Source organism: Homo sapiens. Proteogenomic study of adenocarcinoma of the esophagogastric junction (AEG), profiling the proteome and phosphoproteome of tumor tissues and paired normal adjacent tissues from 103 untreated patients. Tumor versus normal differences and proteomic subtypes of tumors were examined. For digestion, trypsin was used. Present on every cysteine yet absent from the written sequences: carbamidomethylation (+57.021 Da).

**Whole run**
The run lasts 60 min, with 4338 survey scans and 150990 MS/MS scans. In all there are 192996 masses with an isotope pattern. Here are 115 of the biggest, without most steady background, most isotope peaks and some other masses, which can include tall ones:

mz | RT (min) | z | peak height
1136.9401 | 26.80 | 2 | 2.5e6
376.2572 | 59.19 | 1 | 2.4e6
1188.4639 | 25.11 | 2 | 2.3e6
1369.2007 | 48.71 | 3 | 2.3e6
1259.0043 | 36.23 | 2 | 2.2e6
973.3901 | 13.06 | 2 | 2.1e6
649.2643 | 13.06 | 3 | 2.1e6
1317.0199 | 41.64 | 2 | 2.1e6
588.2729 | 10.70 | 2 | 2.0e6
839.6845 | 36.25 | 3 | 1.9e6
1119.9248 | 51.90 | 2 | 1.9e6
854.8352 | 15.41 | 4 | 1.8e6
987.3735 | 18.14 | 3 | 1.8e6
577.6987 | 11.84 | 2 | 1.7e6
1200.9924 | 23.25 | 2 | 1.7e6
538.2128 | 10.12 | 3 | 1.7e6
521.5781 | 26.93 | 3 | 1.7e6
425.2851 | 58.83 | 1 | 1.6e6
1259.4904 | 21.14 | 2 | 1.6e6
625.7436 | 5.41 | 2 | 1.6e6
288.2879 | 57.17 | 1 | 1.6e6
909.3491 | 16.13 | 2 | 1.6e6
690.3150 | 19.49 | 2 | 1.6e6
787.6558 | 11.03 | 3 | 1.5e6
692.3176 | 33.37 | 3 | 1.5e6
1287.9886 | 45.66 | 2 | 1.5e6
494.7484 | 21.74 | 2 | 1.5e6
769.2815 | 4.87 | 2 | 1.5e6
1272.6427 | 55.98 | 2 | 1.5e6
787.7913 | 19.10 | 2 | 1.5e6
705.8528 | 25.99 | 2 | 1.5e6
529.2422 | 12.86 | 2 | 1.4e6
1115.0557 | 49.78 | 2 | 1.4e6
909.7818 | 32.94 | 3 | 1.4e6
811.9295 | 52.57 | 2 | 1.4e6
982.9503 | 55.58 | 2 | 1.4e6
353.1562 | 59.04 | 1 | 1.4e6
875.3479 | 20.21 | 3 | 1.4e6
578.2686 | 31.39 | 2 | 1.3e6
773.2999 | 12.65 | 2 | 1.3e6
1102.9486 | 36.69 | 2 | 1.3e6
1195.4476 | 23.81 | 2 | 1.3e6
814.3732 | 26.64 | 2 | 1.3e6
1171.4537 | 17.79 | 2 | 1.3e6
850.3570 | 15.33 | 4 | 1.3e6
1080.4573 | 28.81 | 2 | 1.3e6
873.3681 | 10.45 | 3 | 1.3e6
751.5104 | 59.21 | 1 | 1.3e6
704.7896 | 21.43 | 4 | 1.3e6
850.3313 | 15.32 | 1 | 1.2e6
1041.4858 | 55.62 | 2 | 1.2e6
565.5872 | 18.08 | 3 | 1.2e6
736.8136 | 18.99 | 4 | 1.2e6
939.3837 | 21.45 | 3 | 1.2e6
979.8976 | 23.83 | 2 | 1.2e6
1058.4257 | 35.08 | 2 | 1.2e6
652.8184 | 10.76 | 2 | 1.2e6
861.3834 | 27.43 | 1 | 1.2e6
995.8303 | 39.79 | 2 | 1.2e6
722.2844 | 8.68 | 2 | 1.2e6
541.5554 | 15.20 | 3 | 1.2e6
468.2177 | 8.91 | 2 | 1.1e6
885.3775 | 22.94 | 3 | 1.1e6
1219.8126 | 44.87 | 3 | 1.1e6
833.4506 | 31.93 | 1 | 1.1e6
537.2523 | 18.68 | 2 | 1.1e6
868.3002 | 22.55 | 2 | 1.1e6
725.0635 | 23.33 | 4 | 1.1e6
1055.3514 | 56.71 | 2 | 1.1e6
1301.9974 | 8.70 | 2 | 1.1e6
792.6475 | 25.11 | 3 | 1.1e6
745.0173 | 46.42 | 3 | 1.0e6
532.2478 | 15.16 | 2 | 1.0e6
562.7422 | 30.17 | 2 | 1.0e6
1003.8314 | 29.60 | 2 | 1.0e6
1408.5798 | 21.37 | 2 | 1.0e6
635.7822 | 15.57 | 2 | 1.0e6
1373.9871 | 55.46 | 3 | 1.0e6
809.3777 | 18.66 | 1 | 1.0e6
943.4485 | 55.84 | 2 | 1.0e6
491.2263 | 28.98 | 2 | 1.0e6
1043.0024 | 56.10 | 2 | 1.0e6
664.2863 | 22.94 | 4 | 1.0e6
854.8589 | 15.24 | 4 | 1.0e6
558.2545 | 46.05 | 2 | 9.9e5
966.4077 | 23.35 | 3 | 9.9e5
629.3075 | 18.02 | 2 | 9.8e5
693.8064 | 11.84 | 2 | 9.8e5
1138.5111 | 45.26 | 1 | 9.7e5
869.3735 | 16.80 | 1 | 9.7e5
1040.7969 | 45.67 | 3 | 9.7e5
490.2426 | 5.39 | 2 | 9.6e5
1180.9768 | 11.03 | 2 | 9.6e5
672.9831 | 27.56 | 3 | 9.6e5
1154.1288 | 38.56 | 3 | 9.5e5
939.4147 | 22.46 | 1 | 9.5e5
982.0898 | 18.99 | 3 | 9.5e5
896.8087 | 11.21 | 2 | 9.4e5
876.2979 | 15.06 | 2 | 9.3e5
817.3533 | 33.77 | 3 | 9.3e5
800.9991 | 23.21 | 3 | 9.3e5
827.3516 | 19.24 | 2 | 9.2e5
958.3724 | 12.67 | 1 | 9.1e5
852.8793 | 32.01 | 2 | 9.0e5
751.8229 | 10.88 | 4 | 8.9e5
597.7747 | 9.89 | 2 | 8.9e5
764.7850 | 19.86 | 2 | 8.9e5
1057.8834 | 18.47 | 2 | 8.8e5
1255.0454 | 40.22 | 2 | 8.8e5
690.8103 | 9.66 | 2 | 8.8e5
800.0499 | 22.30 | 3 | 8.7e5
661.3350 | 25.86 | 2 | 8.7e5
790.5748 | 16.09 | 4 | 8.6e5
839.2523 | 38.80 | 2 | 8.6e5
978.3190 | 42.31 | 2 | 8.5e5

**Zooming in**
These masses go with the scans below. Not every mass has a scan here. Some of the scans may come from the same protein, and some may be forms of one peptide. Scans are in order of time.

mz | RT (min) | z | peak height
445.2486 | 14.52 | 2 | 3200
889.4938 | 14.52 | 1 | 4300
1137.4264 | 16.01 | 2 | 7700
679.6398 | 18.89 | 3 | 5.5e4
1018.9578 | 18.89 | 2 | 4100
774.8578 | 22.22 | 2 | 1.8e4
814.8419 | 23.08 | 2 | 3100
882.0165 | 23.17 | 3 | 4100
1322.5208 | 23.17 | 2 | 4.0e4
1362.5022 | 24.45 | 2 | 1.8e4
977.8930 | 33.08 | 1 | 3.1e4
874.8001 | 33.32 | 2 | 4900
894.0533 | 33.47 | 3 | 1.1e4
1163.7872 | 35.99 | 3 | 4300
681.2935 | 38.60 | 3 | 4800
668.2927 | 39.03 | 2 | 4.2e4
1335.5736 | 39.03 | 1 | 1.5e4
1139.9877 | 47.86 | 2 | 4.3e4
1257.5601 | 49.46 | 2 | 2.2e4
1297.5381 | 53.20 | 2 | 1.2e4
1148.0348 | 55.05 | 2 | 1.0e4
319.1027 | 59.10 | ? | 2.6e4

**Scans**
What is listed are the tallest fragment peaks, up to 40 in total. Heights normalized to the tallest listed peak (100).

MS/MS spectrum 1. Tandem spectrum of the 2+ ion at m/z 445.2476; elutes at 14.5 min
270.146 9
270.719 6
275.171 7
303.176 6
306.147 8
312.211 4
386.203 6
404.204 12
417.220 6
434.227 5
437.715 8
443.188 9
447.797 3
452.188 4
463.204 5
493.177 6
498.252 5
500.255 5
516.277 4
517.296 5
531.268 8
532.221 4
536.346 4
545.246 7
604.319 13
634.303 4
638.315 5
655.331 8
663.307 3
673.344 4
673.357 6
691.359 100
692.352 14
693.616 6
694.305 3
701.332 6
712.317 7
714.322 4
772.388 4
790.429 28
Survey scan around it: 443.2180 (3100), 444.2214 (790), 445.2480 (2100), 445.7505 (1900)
Candidate: VVSSIEQK
Confidence: 0.95
Protein: 14-3-3 protein zeta/delta (YWHAZ, P63104)
Assignments: 275.171 [y2], 386.203 [y3-H2O], 517.296 [y4], 673.357 [y6-H2O], 691.359 [y6], 790.429 [y7]

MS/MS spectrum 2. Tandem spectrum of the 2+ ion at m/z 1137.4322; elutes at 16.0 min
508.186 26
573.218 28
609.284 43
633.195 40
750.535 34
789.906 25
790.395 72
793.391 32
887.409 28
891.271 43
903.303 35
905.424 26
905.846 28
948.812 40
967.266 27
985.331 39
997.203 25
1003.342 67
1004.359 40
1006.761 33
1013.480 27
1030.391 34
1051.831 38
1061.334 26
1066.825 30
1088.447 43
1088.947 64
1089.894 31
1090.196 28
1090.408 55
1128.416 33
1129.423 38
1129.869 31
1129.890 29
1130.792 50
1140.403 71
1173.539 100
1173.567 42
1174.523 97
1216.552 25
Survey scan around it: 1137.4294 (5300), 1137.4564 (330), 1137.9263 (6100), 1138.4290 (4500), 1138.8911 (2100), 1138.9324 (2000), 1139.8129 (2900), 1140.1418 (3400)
Candidate: S(+79.97)ETEGSGEDEPGNDPSETTQK
Confidence: 0.35
Could also be: SETEGS(+79.97)GEDEPGNDPSETTQK [0.15]; SET(+79.97)EGSGEDEPGNDPSETTQK [0.10]
Protein: Ubiquitin carboxyl-terminal hydrolase 4 (USP4, Q13107), if the peptide is right
Assignments under the best match: 573.218 [b6-H3PO4], 790.395 [y7], 887.409 [y8-H2O], 905.424 [y8], 1003.342 [b10-H3PO4], 1088.447 [precursor-H3PO4++], 1088.947 [precursor-H3PO4++ 13C], 1128.416 [precursor-H2O++], 1173.539 [y11]

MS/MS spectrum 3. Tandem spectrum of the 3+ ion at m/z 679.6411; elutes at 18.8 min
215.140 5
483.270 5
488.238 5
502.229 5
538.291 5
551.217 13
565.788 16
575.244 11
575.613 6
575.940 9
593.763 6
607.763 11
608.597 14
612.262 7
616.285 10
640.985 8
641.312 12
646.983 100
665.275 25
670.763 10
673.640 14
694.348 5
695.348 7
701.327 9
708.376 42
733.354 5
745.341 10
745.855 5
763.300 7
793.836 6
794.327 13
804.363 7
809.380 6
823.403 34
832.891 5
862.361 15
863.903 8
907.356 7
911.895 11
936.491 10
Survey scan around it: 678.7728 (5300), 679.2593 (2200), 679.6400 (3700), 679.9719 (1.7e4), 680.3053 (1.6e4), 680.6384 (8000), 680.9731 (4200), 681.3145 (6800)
Candidate: TLVHSS(+79.97)SDGHIDPQHAAGK
Confidence: 0.65
Could also be: TLVHSSS(+79.97)DGHIDPQHAAGK [0.30]
Protein: TGF-beta-activated kinase 1 and MAP3K7-binding protein 3 (TAB3, Q8N5C8)
Assignments under the best match: 215.140 [b2], 483.270 [y5], 502.229 [b10-H3PO4++], 538.291 [b5], 551.217 [b10++], 565.788 [y11++], 575.244 [y16+++], 607.763 [b11++], 616.285 [b12-H3PO4++], 646.983 [precursor-H3PO4+++], 665.275 [b12++], 673.640 [precursor-H2O+++], 694.348 [b7-H3PO4], 701.327 [y14-H3PO4++], 708.376 [y7], 793.836 [y15++], 809.380 [b8-H3PO4], 823.403 [y8], 832.891 [b16-H3PO4++], 862.361 [y16++], 907.356 [b8], 911.895 [y17++], 936.491 [y9]

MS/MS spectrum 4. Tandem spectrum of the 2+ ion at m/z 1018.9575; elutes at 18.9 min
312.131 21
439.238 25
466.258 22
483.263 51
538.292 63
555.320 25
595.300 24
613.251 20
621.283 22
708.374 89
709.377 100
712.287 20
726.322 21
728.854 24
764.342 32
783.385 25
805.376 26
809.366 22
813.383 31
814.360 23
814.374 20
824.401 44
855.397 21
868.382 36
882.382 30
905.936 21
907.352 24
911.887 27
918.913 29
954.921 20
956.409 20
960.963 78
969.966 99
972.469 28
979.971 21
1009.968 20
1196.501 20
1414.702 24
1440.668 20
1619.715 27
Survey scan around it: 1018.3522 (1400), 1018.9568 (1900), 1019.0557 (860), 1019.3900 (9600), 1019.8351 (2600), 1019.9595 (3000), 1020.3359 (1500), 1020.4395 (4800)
Candidate: TLVHSSS(+79.97)DGHIDPQHAAGK
Confidence: 0.45
Could also be: TLVHSS(+79.97)SDGHIDPQHAAGK [0.35]; TLVHS(+79.97)SSDGHIDPQHAAGK [0.05]
Protein: TGF-beta-activated kinase 1 and MAP3K7-binding protein 3 (TAB3, Q8N5C8)
Assignments under the best match: 483.263 [y5], 538.292 [b5], 708.374 [y7], 805.376 [y8-H2O], 809.366 [b8-H3PO4], 813.383 [y16-H3PO4++], 907.352 [b8], 911.887 [y17++], 969.966 [precursor-H3PO4++], 1009.968 [precursor-H2O++], 1196.501 [b11-H2O]

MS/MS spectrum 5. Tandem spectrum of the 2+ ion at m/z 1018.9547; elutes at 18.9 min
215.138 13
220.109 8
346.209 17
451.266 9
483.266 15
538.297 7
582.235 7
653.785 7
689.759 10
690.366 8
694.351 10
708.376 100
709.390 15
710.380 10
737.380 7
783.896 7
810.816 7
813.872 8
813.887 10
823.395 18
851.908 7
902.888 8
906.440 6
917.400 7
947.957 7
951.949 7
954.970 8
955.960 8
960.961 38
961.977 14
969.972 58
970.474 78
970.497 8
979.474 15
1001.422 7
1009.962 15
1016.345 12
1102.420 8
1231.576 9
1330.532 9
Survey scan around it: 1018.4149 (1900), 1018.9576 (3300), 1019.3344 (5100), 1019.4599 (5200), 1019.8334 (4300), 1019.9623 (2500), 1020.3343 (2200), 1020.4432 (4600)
Candidate: TLVHSSS(+79.97)DGHIDPQHAAGK
Confidence: 0.65
Could also be: TLVHSS(+79.97)SDGHIDPQHAAGK [0.30]
Protein: TGF-beta-activated kinase 1 and MAP3K7-binding protein 3 (TAB3, Q8N5C8)
Assignments under the best match: 215.138 [b2], 346.209 [y4], 451.266 [b4], 483.266 [y5], 538.297 [b5], 694.351 [b7-H3PO4], 708.376 [y7], 823.395 [y8], 902.888 [y17-H2O++], 917.400 [b17++], 969.972 [precursor-H3PO4++], 970.474 [precursor-H3PO4++ 13C], 1009.962 [precursor-H2O++], 1231.576 [b12-H3PO4]

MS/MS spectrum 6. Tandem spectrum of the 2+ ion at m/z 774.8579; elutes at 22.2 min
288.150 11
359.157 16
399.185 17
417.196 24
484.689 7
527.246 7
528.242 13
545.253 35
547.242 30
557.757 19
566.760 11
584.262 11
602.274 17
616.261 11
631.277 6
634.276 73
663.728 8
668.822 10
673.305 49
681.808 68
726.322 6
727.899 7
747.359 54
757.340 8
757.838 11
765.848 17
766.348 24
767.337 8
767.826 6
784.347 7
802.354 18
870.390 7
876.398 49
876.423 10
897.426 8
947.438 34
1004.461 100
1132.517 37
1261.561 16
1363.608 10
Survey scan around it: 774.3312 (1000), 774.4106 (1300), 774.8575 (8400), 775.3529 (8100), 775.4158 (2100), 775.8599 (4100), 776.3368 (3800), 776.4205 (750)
Candidate: SVTEQGAELSNEER
Confidence: 0.99
Protein: 14-3-3 protein zeta/delta (YWHAZ, P63104)
Assignments: 288.150 [b3], 399.185 [b4-H2O], 417.196 [b4], 527.246 [b5-H2O], 545.253 [b5], 547.242 [y4], 557.757 [y10-H2O++], 566.760 [y10++], 584.262 [b6-H2O], 602.274 [b6], 616.261 [y5-H2O], 631.277 [y11++], 634.276 [y5], 673.305 [b7], 681.808 [y12++], 747.359 [y6], 765.848 [precursor-H2O++], 766.348 [precursor-NH3++], 784.347 [b8-H2O], 802.354 [b8], 876.398 [y7], 897.426 [b9-H2O], 947.438 [y8], 1004.461 [y9], 1132.517 [y10], 1261.561 [y11]

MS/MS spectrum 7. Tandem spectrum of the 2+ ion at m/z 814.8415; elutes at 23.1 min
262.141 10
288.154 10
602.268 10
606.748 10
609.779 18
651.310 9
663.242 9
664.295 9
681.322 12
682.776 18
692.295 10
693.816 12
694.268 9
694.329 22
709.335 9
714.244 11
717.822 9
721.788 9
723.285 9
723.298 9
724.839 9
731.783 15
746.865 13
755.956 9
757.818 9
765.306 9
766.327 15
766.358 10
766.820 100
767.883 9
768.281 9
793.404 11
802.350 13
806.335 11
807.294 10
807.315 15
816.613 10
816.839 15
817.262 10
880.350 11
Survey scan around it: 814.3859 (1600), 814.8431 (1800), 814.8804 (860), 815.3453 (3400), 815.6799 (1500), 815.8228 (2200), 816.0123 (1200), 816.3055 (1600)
Relative to scan 6, the neutral mass is about 79.97 Da heavier. The peaks in common include that scan's b3, b6 and b8. Moved by the same mass, divided by the ion's charge: scan 6's y5 to 714.244, y10++ to 606.748, y12++ to 721.788.
Candidate: SVTEQGAELS(+79.97)NEER
Confidence: 0.90
Protein: 14-3-3 protein zeta/delta (YWHAZ, P63104)
Assignments: 288.154 [b3], 602.268 [b6], 606.748 [y10++], 714.244 [y5], 721.788 [y12++], 802.350 [b8], 806.335 [precursor-NH3++]

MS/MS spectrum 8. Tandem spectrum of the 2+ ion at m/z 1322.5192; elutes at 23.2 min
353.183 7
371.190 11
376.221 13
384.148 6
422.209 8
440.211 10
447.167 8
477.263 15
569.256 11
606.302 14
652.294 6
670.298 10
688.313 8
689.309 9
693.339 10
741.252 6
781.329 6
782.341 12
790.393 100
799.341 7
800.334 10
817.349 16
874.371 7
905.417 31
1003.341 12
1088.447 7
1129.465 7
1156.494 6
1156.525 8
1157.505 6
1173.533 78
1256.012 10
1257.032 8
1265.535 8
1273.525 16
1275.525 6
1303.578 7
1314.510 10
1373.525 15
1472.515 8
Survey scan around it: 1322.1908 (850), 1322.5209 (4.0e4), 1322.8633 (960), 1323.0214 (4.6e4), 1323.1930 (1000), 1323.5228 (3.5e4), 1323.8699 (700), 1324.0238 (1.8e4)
Candidate: EQLSETEGS(+79.97)GEDEPGNDPSETTQK
Confidence: 0.98
Protein: Ubiquitin carboxyl-terminal hydrolase 4 (USP4, Q13107)
Assignments: 353.183 [b3-H2O], 371.190 [b3], 376.221 [y3], 384.148 [PGND internal], 440.211 [b4-H2O], 447.167 [SETE internal], 477.263 [y4], 569.256 [b5-H2O], 606.302 [y5], 670.298 [b6-H2O], 688.313 [b6], 693.339 [y6], 790.393 [y7], 799.341 [b7-H2O], 800.334 [b7-NH3], 817.349 [b7], 874.371 [b8], 905.417 [y8], 1088.447 [y21-H3PO4++], 1129.465 [b11-H3PO4], 1156.525 [y11-NH3], 1173.533 [y11], 1273.525 [precursor-H3PO4++], 1373.525 [b13-H3PO4]

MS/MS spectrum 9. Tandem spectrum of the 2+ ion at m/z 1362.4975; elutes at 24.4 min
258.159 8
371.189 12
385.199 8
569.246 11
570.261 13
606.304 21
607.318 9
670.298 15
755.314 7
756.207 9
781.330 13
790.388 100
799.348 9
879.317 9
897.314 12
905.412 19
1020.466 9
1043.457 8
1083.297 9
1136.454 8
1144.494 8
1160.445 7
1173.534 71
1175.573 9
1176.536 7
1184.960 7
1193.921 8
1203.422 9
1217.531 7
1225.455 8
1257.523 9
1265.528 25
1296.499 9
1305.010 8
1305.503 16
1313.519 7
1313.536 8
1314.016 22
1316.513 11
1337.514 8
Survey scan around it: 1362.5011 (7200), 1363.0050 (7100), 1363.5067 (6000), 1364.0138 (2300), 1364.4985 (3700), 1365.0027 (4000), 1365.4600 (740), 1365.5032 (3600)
Against scan 8, the neutral mass is about 79.96 Da heavier. Recurring here: that scan's b3, y5, y7, y8 and y11. Shifted by that mass: scan 8's b7 to 897.314.
Candidate: EQLS(+79.97)ETEGS(+79.97)GEDEPGNDPSETTQK
Confidence: 0.75
Could also be: EQLSET(+79.97)EGS(+79.97)GEDEPGNDPSETTQK [0.15]
Protein: Ubiquitin carboxyl-terminal hydrolase 4 (USP4, Q13107)
Assignments under the best match: 371.189 [b3], 569.246 [b5-H3PO4], 606.304 [y5], 670.298 [b6-H3PO4], 790.388 [y7], 897.314 [b7], 905.412 [y8], 1173.534 [y11], 1184.960 [y22-H3PO4++], 1313.519 [precursor-H3PO4++], 1314.016 [precursor-H3PO4++ 13C]

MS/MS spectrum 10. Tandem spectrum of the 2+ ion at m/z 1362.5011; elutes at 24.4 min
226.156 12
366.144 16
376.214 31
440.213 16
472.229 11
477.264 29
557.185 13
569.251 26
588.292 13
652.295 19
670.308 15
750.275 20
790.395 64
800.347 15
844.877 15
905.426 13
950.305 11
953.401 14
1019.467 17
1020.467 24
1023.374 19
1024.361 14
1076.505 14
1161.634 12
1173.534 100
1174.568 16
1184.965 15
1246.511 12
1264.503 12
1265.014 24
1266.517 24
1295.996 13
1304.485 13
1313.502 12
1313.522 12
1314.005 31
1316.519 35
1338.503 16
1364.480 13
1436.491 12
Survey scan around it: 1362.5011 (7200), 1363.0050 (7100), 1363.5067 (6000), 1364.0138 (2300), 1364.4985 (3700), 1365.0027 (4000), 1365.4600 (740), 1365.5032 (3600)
Relative to scan 8, the neutral mass is about 79.96 Da heavier. Shared peaks include scan 8's y3, y4, y7, y8 and y11.
Candidate: EQLS(+79.97)ETEGS(+79.97)GEDEPGNDPSETTQK
Confidence: 0.70
Could also be: EQLS(+79.97)ET(+79.97)EGSGEDEPGNDPSETTQK [0.15]; EQLSET(+79.97)EGS(+79.97)GEDEPGNDPSETTQK [0.15]
Protein: Ubiquitin carboxyl-terminal hydrolase 4 (USP4, Q13107)
Assignments under the best match: 376.214 [y3], 440.213 [b4-H3PO4], 477.264 [y4], 569.251 [b5-H3PO4], 588.292 [y5-H2O], 670.308 [b6-H3PO4], 750.275 [b6-H2O], 790.395 [y7], 905.426 [y8], 1019.467 [y9], 1023.374 [b9-H3PO4], 1076.505 [y10], 1173.534 [y11], 1184.965 [y22-H3PO4++], 1313.522 [precursor-H3PO4++]

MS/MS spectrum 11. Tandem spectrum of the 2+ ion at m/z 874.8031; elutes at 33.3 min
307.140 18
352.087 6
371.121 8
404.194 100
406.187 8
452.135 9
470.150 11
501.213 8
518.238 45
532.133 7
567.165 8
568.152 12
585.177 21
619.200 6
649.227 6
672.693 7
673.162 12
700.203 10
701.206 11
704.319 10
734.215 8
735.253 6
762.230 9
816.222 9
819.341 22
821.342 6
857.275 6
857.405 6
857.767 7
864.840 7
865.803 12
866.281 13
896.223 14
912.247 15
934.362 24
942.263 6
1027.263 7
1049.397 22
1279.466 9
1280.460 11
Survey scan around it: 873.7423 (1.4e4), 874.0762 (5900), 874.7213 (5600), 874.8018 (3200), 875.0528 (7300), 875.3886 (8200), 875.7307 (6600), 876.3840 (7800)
Candidate: (-17.03)-QDENDDDDDWNPCK
Confidence: 0.99
Protein: Importin subunit beta-1 (KPNB1, Q14974)
Assignments: 307.140 [y2], 404.194 [y3], 452.135 [b4-H2O], 470.150 [b4], 501.213 [y4-NH3], 518.238 [y4], 567.165 [b5-H2O], 568.152 [b5-NH3], 585.177 [b5], 700.203 [b6], 704.319 [y5], 819.341 [y6], 865.803 [precursor-H2O++], 866.281 [precursor-NH3++], 912.247 [b8-H2O], 934.362 [y7], 1027.263 [b9-H2O], 1049.397 [y8], 1279.466 [y10], 1280.460 [y10 13C]

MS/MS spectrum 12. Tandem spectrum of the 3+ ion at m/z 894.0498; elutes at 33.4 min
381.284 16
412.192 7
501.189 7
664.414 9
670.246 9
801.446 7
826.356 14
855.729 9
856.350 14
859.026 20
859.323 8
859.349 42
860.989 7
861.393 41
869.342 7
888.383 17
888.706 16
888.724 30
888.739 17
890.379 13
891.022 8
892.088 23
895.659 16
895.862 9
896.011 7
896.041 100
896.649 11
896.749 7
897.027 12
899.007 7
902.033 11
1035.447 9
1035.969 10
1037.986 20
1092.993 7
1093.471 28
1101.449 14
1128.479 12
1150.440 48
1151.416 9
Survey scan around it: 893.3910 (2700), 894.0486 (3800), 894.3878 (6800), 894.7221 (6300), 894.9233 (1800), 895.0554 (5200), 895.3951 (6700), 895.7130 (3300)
Candidate: no peptide assigned

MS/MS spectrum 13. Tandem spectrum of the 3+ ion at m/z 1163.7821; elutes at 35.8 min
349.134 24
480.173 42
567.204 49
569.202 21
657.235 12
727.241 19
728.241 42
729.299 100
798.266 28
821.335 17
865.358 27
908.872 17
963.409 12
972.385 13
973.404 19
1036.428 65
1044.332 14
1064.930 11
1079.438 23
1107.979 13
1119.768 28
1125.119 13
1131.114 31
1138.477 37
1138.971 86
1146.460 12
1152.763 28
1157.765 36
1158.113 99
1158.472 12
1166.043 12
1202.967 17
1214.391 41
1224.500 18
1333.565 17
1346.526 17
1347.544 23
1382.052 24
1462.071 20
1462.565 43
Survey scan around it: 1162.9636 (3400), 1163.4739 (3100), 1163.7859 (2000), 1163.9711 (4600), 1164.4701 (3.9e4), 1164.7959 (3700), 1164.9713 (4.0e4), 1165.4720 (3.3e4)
Candidate: T(+79.97)PSLSSSGSSDGGTRPSSSQQGFGDDEACSMDTN
Confidence: 0.45
Could also be: TPSLS(+79.97)SSGSSDGGTRPSSSQQGFGDDEACSMDTN [0.10]; TPS(+79.97)LSSSGSSDGGTRPSSSQQGFGDDEACSMDTN [0.10]; TPSLSS(+79.97)SGSSDGGTRPSSSQQGFGDDEACSMDTN [0.10]
Protein: Ubiquitin carboxyl-terminal hydrolase 4 (USP4, Q13107), if the peptide is right
Assignments under the best match: 349.134 [y3], 480.173 [y4], 567.204 [y5], 727.241 [y6], 729.299 [b15++], 798.266 [y7], 821.335 [b17++], 963.409 [b20-H2O++], 972.385 [b20++], 1036.428 [b21++], 1064.930 [b22++], 1131.114 [precursor-H3PO4+++], 1138.477 [b23++], 1138.971 [b23++ 13C], 1157.765 [precursor-H2O+++], 1158.113 [precursor-NH3+++], 1158.472 [b24-NH3++], 1214.391 [y11], 1224.500 [b25++], 1346.526 [b27++], 1382.052 [b28++], 1462.071 [b29++], 1462.565 [y29++]

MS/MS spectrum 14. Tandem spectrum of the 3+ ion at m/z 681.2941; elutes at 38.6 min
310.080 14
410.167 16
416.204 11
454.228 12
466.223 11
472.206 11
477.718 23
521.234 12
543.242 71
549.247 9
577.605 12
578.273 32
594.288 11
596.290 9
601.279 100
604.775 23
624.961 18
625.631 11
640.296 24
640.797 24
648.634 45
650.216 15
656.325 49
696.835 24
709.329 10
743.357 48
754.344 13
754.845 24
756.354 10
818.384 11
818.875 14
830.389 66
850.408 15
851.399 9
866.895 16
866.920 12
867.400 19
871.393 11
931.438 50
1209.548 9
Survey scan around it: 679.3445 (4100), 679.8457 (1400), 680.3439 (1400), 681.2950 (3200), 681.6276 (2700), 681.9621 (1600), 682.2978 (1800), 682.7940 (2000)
Candidate: AAS(+79.97)PQDLAGGYTSSLACHR
Confidence: 0.99
Protein: CDK-activating kinase assembly factor MAT1 (MNAT1, P51948)
Assignments: 310.080 [b3], 454.228 [PQDL internal], 466.223 [y8++], 472.206 [y3], 543.242 [y4], 578.273 [y16+++], 604.775 [y11++], 640.296 [y12++], 640.797 [y12++ 13C], 648.634 [precursor-H3PO4+++], 650.216 [b6], 656.325 [y5], 696.835 [y13++], 743.357 [y6], 754.344 [y14++], 754.845 [y14++ 13C], 818.384 [y15++], 830.389 [y7], 850.408 [b10-H3PO4], 866.895 [y16++], 867.400 [y16++ 13C], 931.438 [y8]

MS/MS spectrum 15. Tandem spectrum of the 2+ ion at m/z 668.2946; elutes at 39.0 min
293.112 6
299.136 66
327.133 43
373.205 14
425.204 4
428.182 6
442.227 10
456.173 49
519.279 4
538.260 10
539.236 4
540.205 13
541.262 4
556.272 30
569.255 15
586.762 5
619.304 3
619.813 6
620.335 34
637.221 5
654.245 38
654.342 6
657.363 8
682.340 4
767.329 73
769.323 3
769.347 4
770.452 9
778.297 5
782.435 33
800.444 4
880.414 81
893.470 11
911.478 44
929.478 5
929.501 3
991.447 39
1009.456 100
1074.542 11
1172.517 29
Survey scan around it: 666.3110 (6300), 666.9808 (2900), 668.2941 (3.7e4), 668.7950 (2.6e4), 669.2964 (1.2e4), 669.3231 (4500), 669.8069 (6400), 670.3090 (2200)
Candidate: YYEILNS(+79.97)PEK
Confidence: 0.99
Protein: 14-3-3 protein zeta/delta (YWHAZ, P63104) (or a close relative)
Assignments: 293.112 [YE internal], 299.136 [a2], 327.133 [b2], 373.205 [y3], 428.182 [a3], 442.227 [y4-H3PO4], 456.173 [b3], 519.279 [YEIL internal], 540.205 [y4], 541.262 [a4], 556.272 [y5-H3PO4], 569.255 [b4], 586.762 [y9++], 619.304 [precursor-H3PO4++], 637.221 [y5-NH3], 654.245 [y5], 654.342 [a5], 682.340 [b5], 767.329 [y6], 782.435 [y7-H3PO4], 880.414 [y7], 911.478 [y8-H3PO4], 991.447 [y8-H2O], 1009.456 [y8], 1074.542 [y9-H3PO4], 1172.517 [y9]

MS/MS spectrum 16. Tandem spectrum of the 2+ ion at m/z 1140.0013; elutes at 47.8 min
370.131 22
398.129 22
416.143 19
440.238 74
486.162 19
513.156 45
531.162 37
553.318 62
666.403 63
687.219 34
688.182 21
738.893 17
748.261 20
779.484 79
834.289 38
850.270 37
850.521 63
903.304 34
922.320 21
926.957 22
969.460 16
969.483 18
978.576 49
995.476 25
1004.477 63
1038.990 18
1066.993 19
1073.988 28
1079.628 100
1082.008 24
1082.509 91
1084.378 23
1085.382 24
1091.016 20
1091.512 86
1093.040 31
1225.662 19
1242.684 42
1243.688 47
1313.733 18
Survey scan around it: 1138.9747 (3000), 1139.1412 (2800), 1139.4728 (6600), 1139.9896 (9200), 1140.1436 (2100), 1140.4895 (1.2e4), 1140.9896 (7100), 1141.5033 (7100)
Candidate: SSS(+79.97)SGSDDYAYTQALLLHQR
Confidence: 0.35
Could also be: S(+79.97)SSSGSDDYAYTQALLLHQR [0.30]; SS(+79.97)SSGSDDYAYTQALLLHQR [0.20]; SSSS(+79.97)GSDDYAYTQALLLHQR [0.05]
Protein: TGF-beta-activated kinase 1 and MAP3K7-binding protein 3 (TAB3, Q8N5C8)
Assignments under the best match: 440.238 [y3], 553.318 [y4], 666.403 [y5], 688.182 [b7], 738.893 [y12++], 779.484 [y6], 850.521 [y7], 969.483 [y17++], 978.576 [y8], 1079.628 [y9], 1091.016 [precursor-H3PO4++], 1225.662 [y10-NH3], 1242.684 [y10], 1243.688 [y10 13C], 1313.733 [y11]

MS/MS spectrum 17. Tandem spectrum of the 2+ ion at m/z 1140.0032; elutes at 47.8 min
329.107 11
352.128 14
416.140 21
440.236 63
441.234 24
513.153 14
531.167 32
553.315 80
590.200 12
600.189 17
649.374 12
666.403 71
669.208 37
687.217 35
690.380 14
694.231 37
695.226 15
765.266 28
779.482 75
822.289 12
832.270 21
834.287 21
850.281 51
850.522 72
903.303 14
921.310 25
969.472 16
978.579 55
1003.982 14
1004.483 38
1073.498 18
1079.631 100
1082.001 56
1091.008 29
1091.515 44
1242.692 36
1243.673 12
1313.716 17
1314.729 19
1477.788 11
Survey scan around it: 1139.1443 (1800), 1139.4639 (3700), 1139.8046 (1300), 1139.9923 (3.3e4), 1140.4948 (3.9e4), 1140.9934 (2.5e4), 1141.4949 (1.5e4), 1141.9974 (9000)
Candidate: SSS(+79.97)SGSDDYAYTQALLLHQR
Confidence: 0.65
Could also be: S(+79.97)SSSGSDDYAYTQALLLHQR [0.10]; SSSSGS(+79.97)DDYAYTQALLLHQR [0.10]; SS(+79.97)SSGSDDYAYTQALLLHQR [0.05]
Protein: TGF-beta-activated kinase 1 and MAP3K7-binding protein 3 (TAB3, Q8N5C8)
Assignments under the best match: 440.236 [y3], 553.315 [y4], 590.200 [b7-H3PO4], 649.374 [y5-NH3], 666.403 [y5], 779.482 [y6], 850.522 [y7], 969.472 [y17++], 978.579 [y8], 1003.982 [y18-H3PO4++], 1079.631 [y9], 1091.008 [precursor-H3PO4++], 1091.515 [precursor-H3PO4++ 13C], 1242.692 [y10], 1313.716 [y11], 1314.729 [y11 13C]

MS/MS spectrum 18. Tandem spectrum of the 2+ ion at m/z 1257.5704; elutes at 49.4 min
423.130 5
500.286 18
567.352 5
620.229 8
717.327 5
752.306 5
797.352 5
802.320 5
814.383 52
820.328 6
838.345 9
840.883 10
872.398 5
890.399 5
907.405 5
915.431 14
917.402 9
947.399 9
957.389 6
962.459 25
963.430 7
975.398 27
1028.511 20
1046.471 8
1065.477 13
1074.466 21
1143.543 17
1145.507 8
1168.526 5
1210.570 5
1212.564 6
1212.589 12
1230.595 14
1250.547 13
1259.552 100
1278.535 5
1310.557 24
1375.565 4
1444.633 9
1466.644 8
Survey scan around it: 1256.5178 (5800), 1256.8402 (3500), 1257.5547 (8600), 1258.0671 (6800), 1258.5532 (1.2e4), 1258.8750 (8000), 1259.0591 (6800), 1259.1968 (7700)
Candidate: SFNSDSPSIIGVPSETQTS(+79.97)PVER
Confidence: 0.50
Protein: Uncharacterized protein KIAA1958 (KIAA1958, Q8N8K9), if the peptide is right
Assignments: 500.286 [y4], 620.229 [b6-H2O], 917.402 [b9-H2O], 1028.511 [y9-H3PO4], 1212.589 [y11-H3PO4], 1310.557 [y11], 1466.644 [y13]

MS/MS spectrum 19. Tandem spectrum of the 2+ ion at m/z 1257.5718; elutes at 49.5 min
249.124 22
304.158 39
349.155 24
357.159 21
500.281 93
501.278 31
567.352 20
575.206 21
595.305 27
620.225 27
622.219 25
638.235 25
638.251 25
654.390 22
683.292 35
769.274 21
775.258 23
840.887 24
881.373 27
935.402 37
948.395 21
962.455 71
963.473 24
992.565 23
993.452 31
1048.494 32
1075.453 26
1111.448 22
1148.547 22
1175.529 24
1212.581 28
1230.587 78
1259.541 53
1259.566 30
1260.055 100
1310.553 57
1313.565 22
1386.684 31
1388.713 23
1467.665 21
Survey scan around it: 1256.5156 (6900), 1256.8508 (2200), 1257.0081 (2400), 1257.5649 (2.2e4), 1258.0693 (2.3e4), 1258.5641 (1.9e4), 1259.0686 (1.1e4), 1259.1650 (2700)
Candidate: SFNSDSPSIIGVPSETQTS(+79.97)PVER
Confidence: 0.80
Protein: Uncharacterized protein KIAA1958 (KIAA1958, Q8N8K9), if the peptide is right
Assignments: 304.158 [y2], 349.155 [b3], 500.281 [y4], 620.225 [b6-H2O], 638.235 [b6], 935.402 [b9], 1048.494 [b10], 1212.581 [y11-H3PO4], 1310.553 [y11]

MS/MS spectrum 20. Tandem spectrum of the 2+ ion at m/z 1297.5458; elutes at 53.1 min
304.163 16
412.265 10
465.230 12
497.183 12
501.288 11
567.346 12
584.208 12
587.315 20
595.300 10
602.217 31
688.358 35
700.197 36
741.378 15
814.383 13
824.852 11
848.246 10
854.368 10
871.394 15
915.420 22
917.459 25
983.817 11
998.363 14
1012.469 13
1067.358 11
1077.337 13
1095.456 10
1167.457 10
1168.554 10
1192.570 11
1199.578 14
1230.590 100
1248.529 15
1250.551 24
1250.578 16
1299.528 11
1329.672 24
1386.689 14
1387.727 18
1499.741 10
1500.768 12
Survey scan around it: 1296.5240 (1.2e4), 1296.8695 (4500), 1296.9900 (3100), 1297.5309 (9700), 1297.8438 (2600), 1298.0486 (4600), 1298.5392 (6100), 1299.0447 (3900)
Candidate: S(+79.97)FNSDS(+79.97)PSIIGVPSETQTSPVER
Confidence: 0.50
Could also be: SFNS(+79.97)DS(+79.97)PSIIGVPSETQTSPVER [0.25]; S(+79.97)FNS(+79.97)DSPSIIGVPSETQTSPVER [0.10]
Protein: Uncharacterized protein KIAA1958 (KIAA1958, Q8N8K9)
Assignments under the best match: 304.163 [y2], 567.346 [PSIIGV internal], 587.315 [y5], 688.358 [y6], 700.197 [b6-H3PO4], 741.378 [y14-H2O++], 917.459 [y8], 1077.337 [b9-H2O], 1167.457 [b11-H3PO4], 1230.590 [y11], 1329.672 [y12], 1386.689 [y13], 1499.741 [y14]

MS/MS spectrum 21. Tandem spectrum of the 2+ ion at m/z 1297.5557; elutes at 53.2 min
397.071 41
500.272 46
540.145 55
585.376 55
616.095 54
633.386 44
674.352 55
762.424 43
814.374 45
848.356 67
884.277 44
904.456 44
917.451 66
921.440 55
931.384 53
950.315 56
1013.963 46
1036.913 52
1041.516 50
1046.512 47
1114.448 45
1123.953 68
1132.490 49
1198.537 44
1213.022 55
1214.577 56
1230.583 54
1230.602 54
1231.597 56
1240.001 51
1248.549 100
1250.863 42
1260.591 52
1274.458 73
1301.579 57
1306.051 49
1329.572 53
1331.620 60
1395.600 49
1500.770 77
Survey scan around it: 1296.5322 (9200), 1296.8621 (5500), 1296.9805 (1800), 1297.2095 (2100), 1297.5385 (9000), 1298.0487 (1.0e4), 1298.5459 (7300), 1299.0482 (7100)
Candidate: S(+79.97)FNSDS(+79.97)PSIIGVPSETQTSPVER
Confidence: 0.20
Could also be: S(+79.97)FNSDSPS(+79.97)IIGVPSETQTSPVER [0.15]; SFNSDS(+79.97)PS(+79.97)IIGVPSETQTSPVER [0.10]; CPQKDHTSTAVGDGS(+79.97)SGSQPREGR [0.10]
Protein: Uncharacterized protein KIAA1958 (KIAA1958, Q8N8K9), if the peptide is right
Assignments under the best match: 884.277 [b8-H3PO4], 917.451 [y8], 1046.512 [y9], 1230.602 [y11], 1231.597 [y11 13C], 1248.549 [precursor-H3PO4++]

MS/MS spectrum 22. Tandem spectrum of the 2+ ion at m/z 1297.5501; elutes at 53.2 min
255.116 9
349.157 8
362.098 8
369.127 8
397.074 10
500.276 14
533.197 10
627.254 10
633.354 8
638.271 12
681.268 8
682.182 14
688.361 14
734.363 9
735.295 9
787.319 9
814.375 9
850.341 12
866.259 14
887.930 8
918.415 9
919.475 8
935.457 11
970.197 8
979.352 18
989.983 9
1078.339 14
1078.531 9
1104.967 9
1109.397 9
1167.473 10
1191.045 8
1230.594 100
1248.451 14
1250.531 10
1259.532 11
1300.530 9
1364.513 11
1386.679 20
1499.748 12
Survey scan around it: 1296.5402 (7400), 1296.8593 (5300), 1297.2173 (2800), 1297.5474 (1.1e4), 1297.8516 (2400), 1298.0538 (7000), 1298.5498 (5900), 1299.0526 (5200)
Candidate: S(+79.97)FNSDS(+79.97)PSIIGVPSETQTSPVER
Confidence: 0.30
Could also be: SFNS(+79.97)DS(+79.97)PSIIGVPSETQTSPVER [0.20]; SFNSDS(+79.97)PS(+79.97)IIGVPSETQTSPVER [0.20]; SFNS(+79.97)DSPS(+79.97)IIGVPSETQTSPVER [0.10]
Protein: Uncharacterized protein KIAA1958 (KIAA1958, Q8N8K9), if the peptide is right
Assignments under the best match: 500.276 [y4], 533.197 [b5-H3PO4], 688.361 [y6], 1167.473 [b11-H3PO4], 1230.594 [y11], 1364.513 [b12], 1386.679 [y13], 1499.748 [y14]

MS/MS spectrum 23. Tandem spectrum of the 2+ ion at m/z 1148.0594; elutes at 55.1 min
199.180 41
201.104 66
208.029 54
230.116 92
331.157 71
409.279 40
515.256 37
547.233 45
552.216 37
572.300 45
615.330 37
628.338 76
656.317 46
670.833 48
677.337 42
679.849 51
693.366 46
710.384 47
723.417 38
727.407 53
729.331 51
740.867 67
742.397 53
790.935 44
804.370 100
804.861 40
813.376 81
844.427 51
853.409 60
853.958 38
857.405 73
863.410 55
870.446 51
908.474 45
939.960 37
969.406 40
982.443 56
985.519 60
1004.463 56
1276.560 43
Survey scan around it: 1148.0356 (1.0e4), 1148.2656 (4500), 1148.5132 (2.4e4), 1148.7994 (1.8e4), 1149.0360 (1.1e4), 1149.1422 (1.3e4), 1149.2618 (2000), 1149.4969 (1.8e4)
Candidate: QLICLVQEPHS(+79.97)APAVVAATPN
Confidence: 0.70
Protein: TGF-beta-activated kinase 1 and MAP3K7-binding protein 3 (TAB3, Q8N5C8), if the peptide is right
Assignments: 230.116 [y2], 331.157 [y3], 515.256 [b4], 572.300 [y6], 628.338 [b5], 656.317 [y13++], 679.849 [b12-H3PO4++], 710.384 [b6-NH3], 727.407 [b6], 742.397 [y8], 804.370 [b14-NH3++], 853.409 [b15-H2O++]

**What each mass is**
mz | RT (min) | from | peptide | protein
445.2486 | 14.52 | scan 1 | VVSSIEQK | YWHAZ
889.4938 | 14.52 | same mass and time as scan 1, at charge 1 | VVSSIEQK | YWHAZ
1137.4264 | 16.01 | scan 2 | S(+79.97)ETEGSGEDEPGNDPSETTQK (only a guess) | USP4, if the peptide is right
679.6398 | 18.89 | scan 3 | TLVHSS(+79.97)SDGHIDPQHAAGK (site uncertain) | TAB3
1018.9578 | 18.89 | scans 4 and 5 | TLVHSSS(+79.97)DGHIDPQHAAGK (site uncertain) | TAB3
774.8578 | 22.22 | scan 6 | SVTEQGAELSNEER | YWHAZ
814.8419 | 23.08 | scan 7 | SVTEQGAELS(+79.97)NEER | YWHAZ
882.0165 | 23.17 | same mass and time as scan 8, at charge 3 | EQLSETEGS(+79.97)GEDEPGNDPSETTQK | USP4
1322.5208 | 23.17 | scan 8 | EQLSETEGS(+79.97)GEDEPGNDPSETTQK | USP4
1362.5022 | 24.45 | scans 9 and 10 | EQLS(+79.97)ETEGS(+79.97)GEDEPGNDPSETTQK (site uncertain) | USP4
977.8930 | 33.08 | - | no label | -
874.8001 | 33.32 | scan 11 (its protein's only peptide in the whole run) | (-17.03)-QDENDDDDDWNPCK | KPNB1 (rests on one peptide)
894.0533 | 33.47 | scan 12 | no label | -
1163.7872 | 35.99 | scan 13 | T(+79.97)PSLSSSGSSDGGTRPSSSQQGFGDDEACSMDTN (only a guess) | USP4, if the peptide is right
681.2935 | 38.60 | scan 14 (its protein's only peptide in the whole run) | AAS(+79.97)PQDLAGGYTSSLACHR | MNAT1 (rests on one peptide)
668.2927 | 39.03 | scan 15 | YYEILNS(+79.97)PEK | YWHAZ (or a close relative)
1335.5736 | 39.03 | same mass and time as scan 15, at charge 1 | YYEILNS(+79.97)PEK | YWHAZ (or a close relative)
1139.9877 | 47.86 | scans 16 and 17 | SSS(+79.97)SGSDDYAYTQALLLHQR (site uncertain) | TAB3
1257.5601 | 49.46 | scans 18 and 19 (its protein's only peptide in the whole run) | SFNSDSPSIIGVPSETQTS(+79.97)PVER (uncertain) | KIAA1958, if the peptide is right (rests on one peptide)
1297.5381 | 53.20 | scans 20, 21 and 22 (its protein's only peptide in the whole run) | S(+79.97)FNSDS(+79.97)PSIIGVPSETQTSPVER (site uncertain) | KIAA1958 (rests on one peptide)
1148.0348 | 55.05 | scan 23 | QLICLVQEPHS(+79.97)APAVVAATPN (uncertain) | TAB3, if the peptide is right
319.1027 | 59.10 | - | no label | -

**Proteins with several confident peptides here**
- Scans 1, 6, 7 and 15: 3 peptides of 14-3-3 protein zeta/delta (YWHAZ, P63104). These scans cover residues 28-41, 61-68 and 178-187 of its 245 residues. 1 of the peptides could also come from a close relative.
- Scans 3, 4, 5, 16 and 17: 2 peptides of TGF-beta-activated kinase 1 and MAP3K7-binding protein 3 (TAB3, Q8N5C8). These scans cover residues 97-115 and 504-523 of its 712 residues. Scan 23 may belong here too.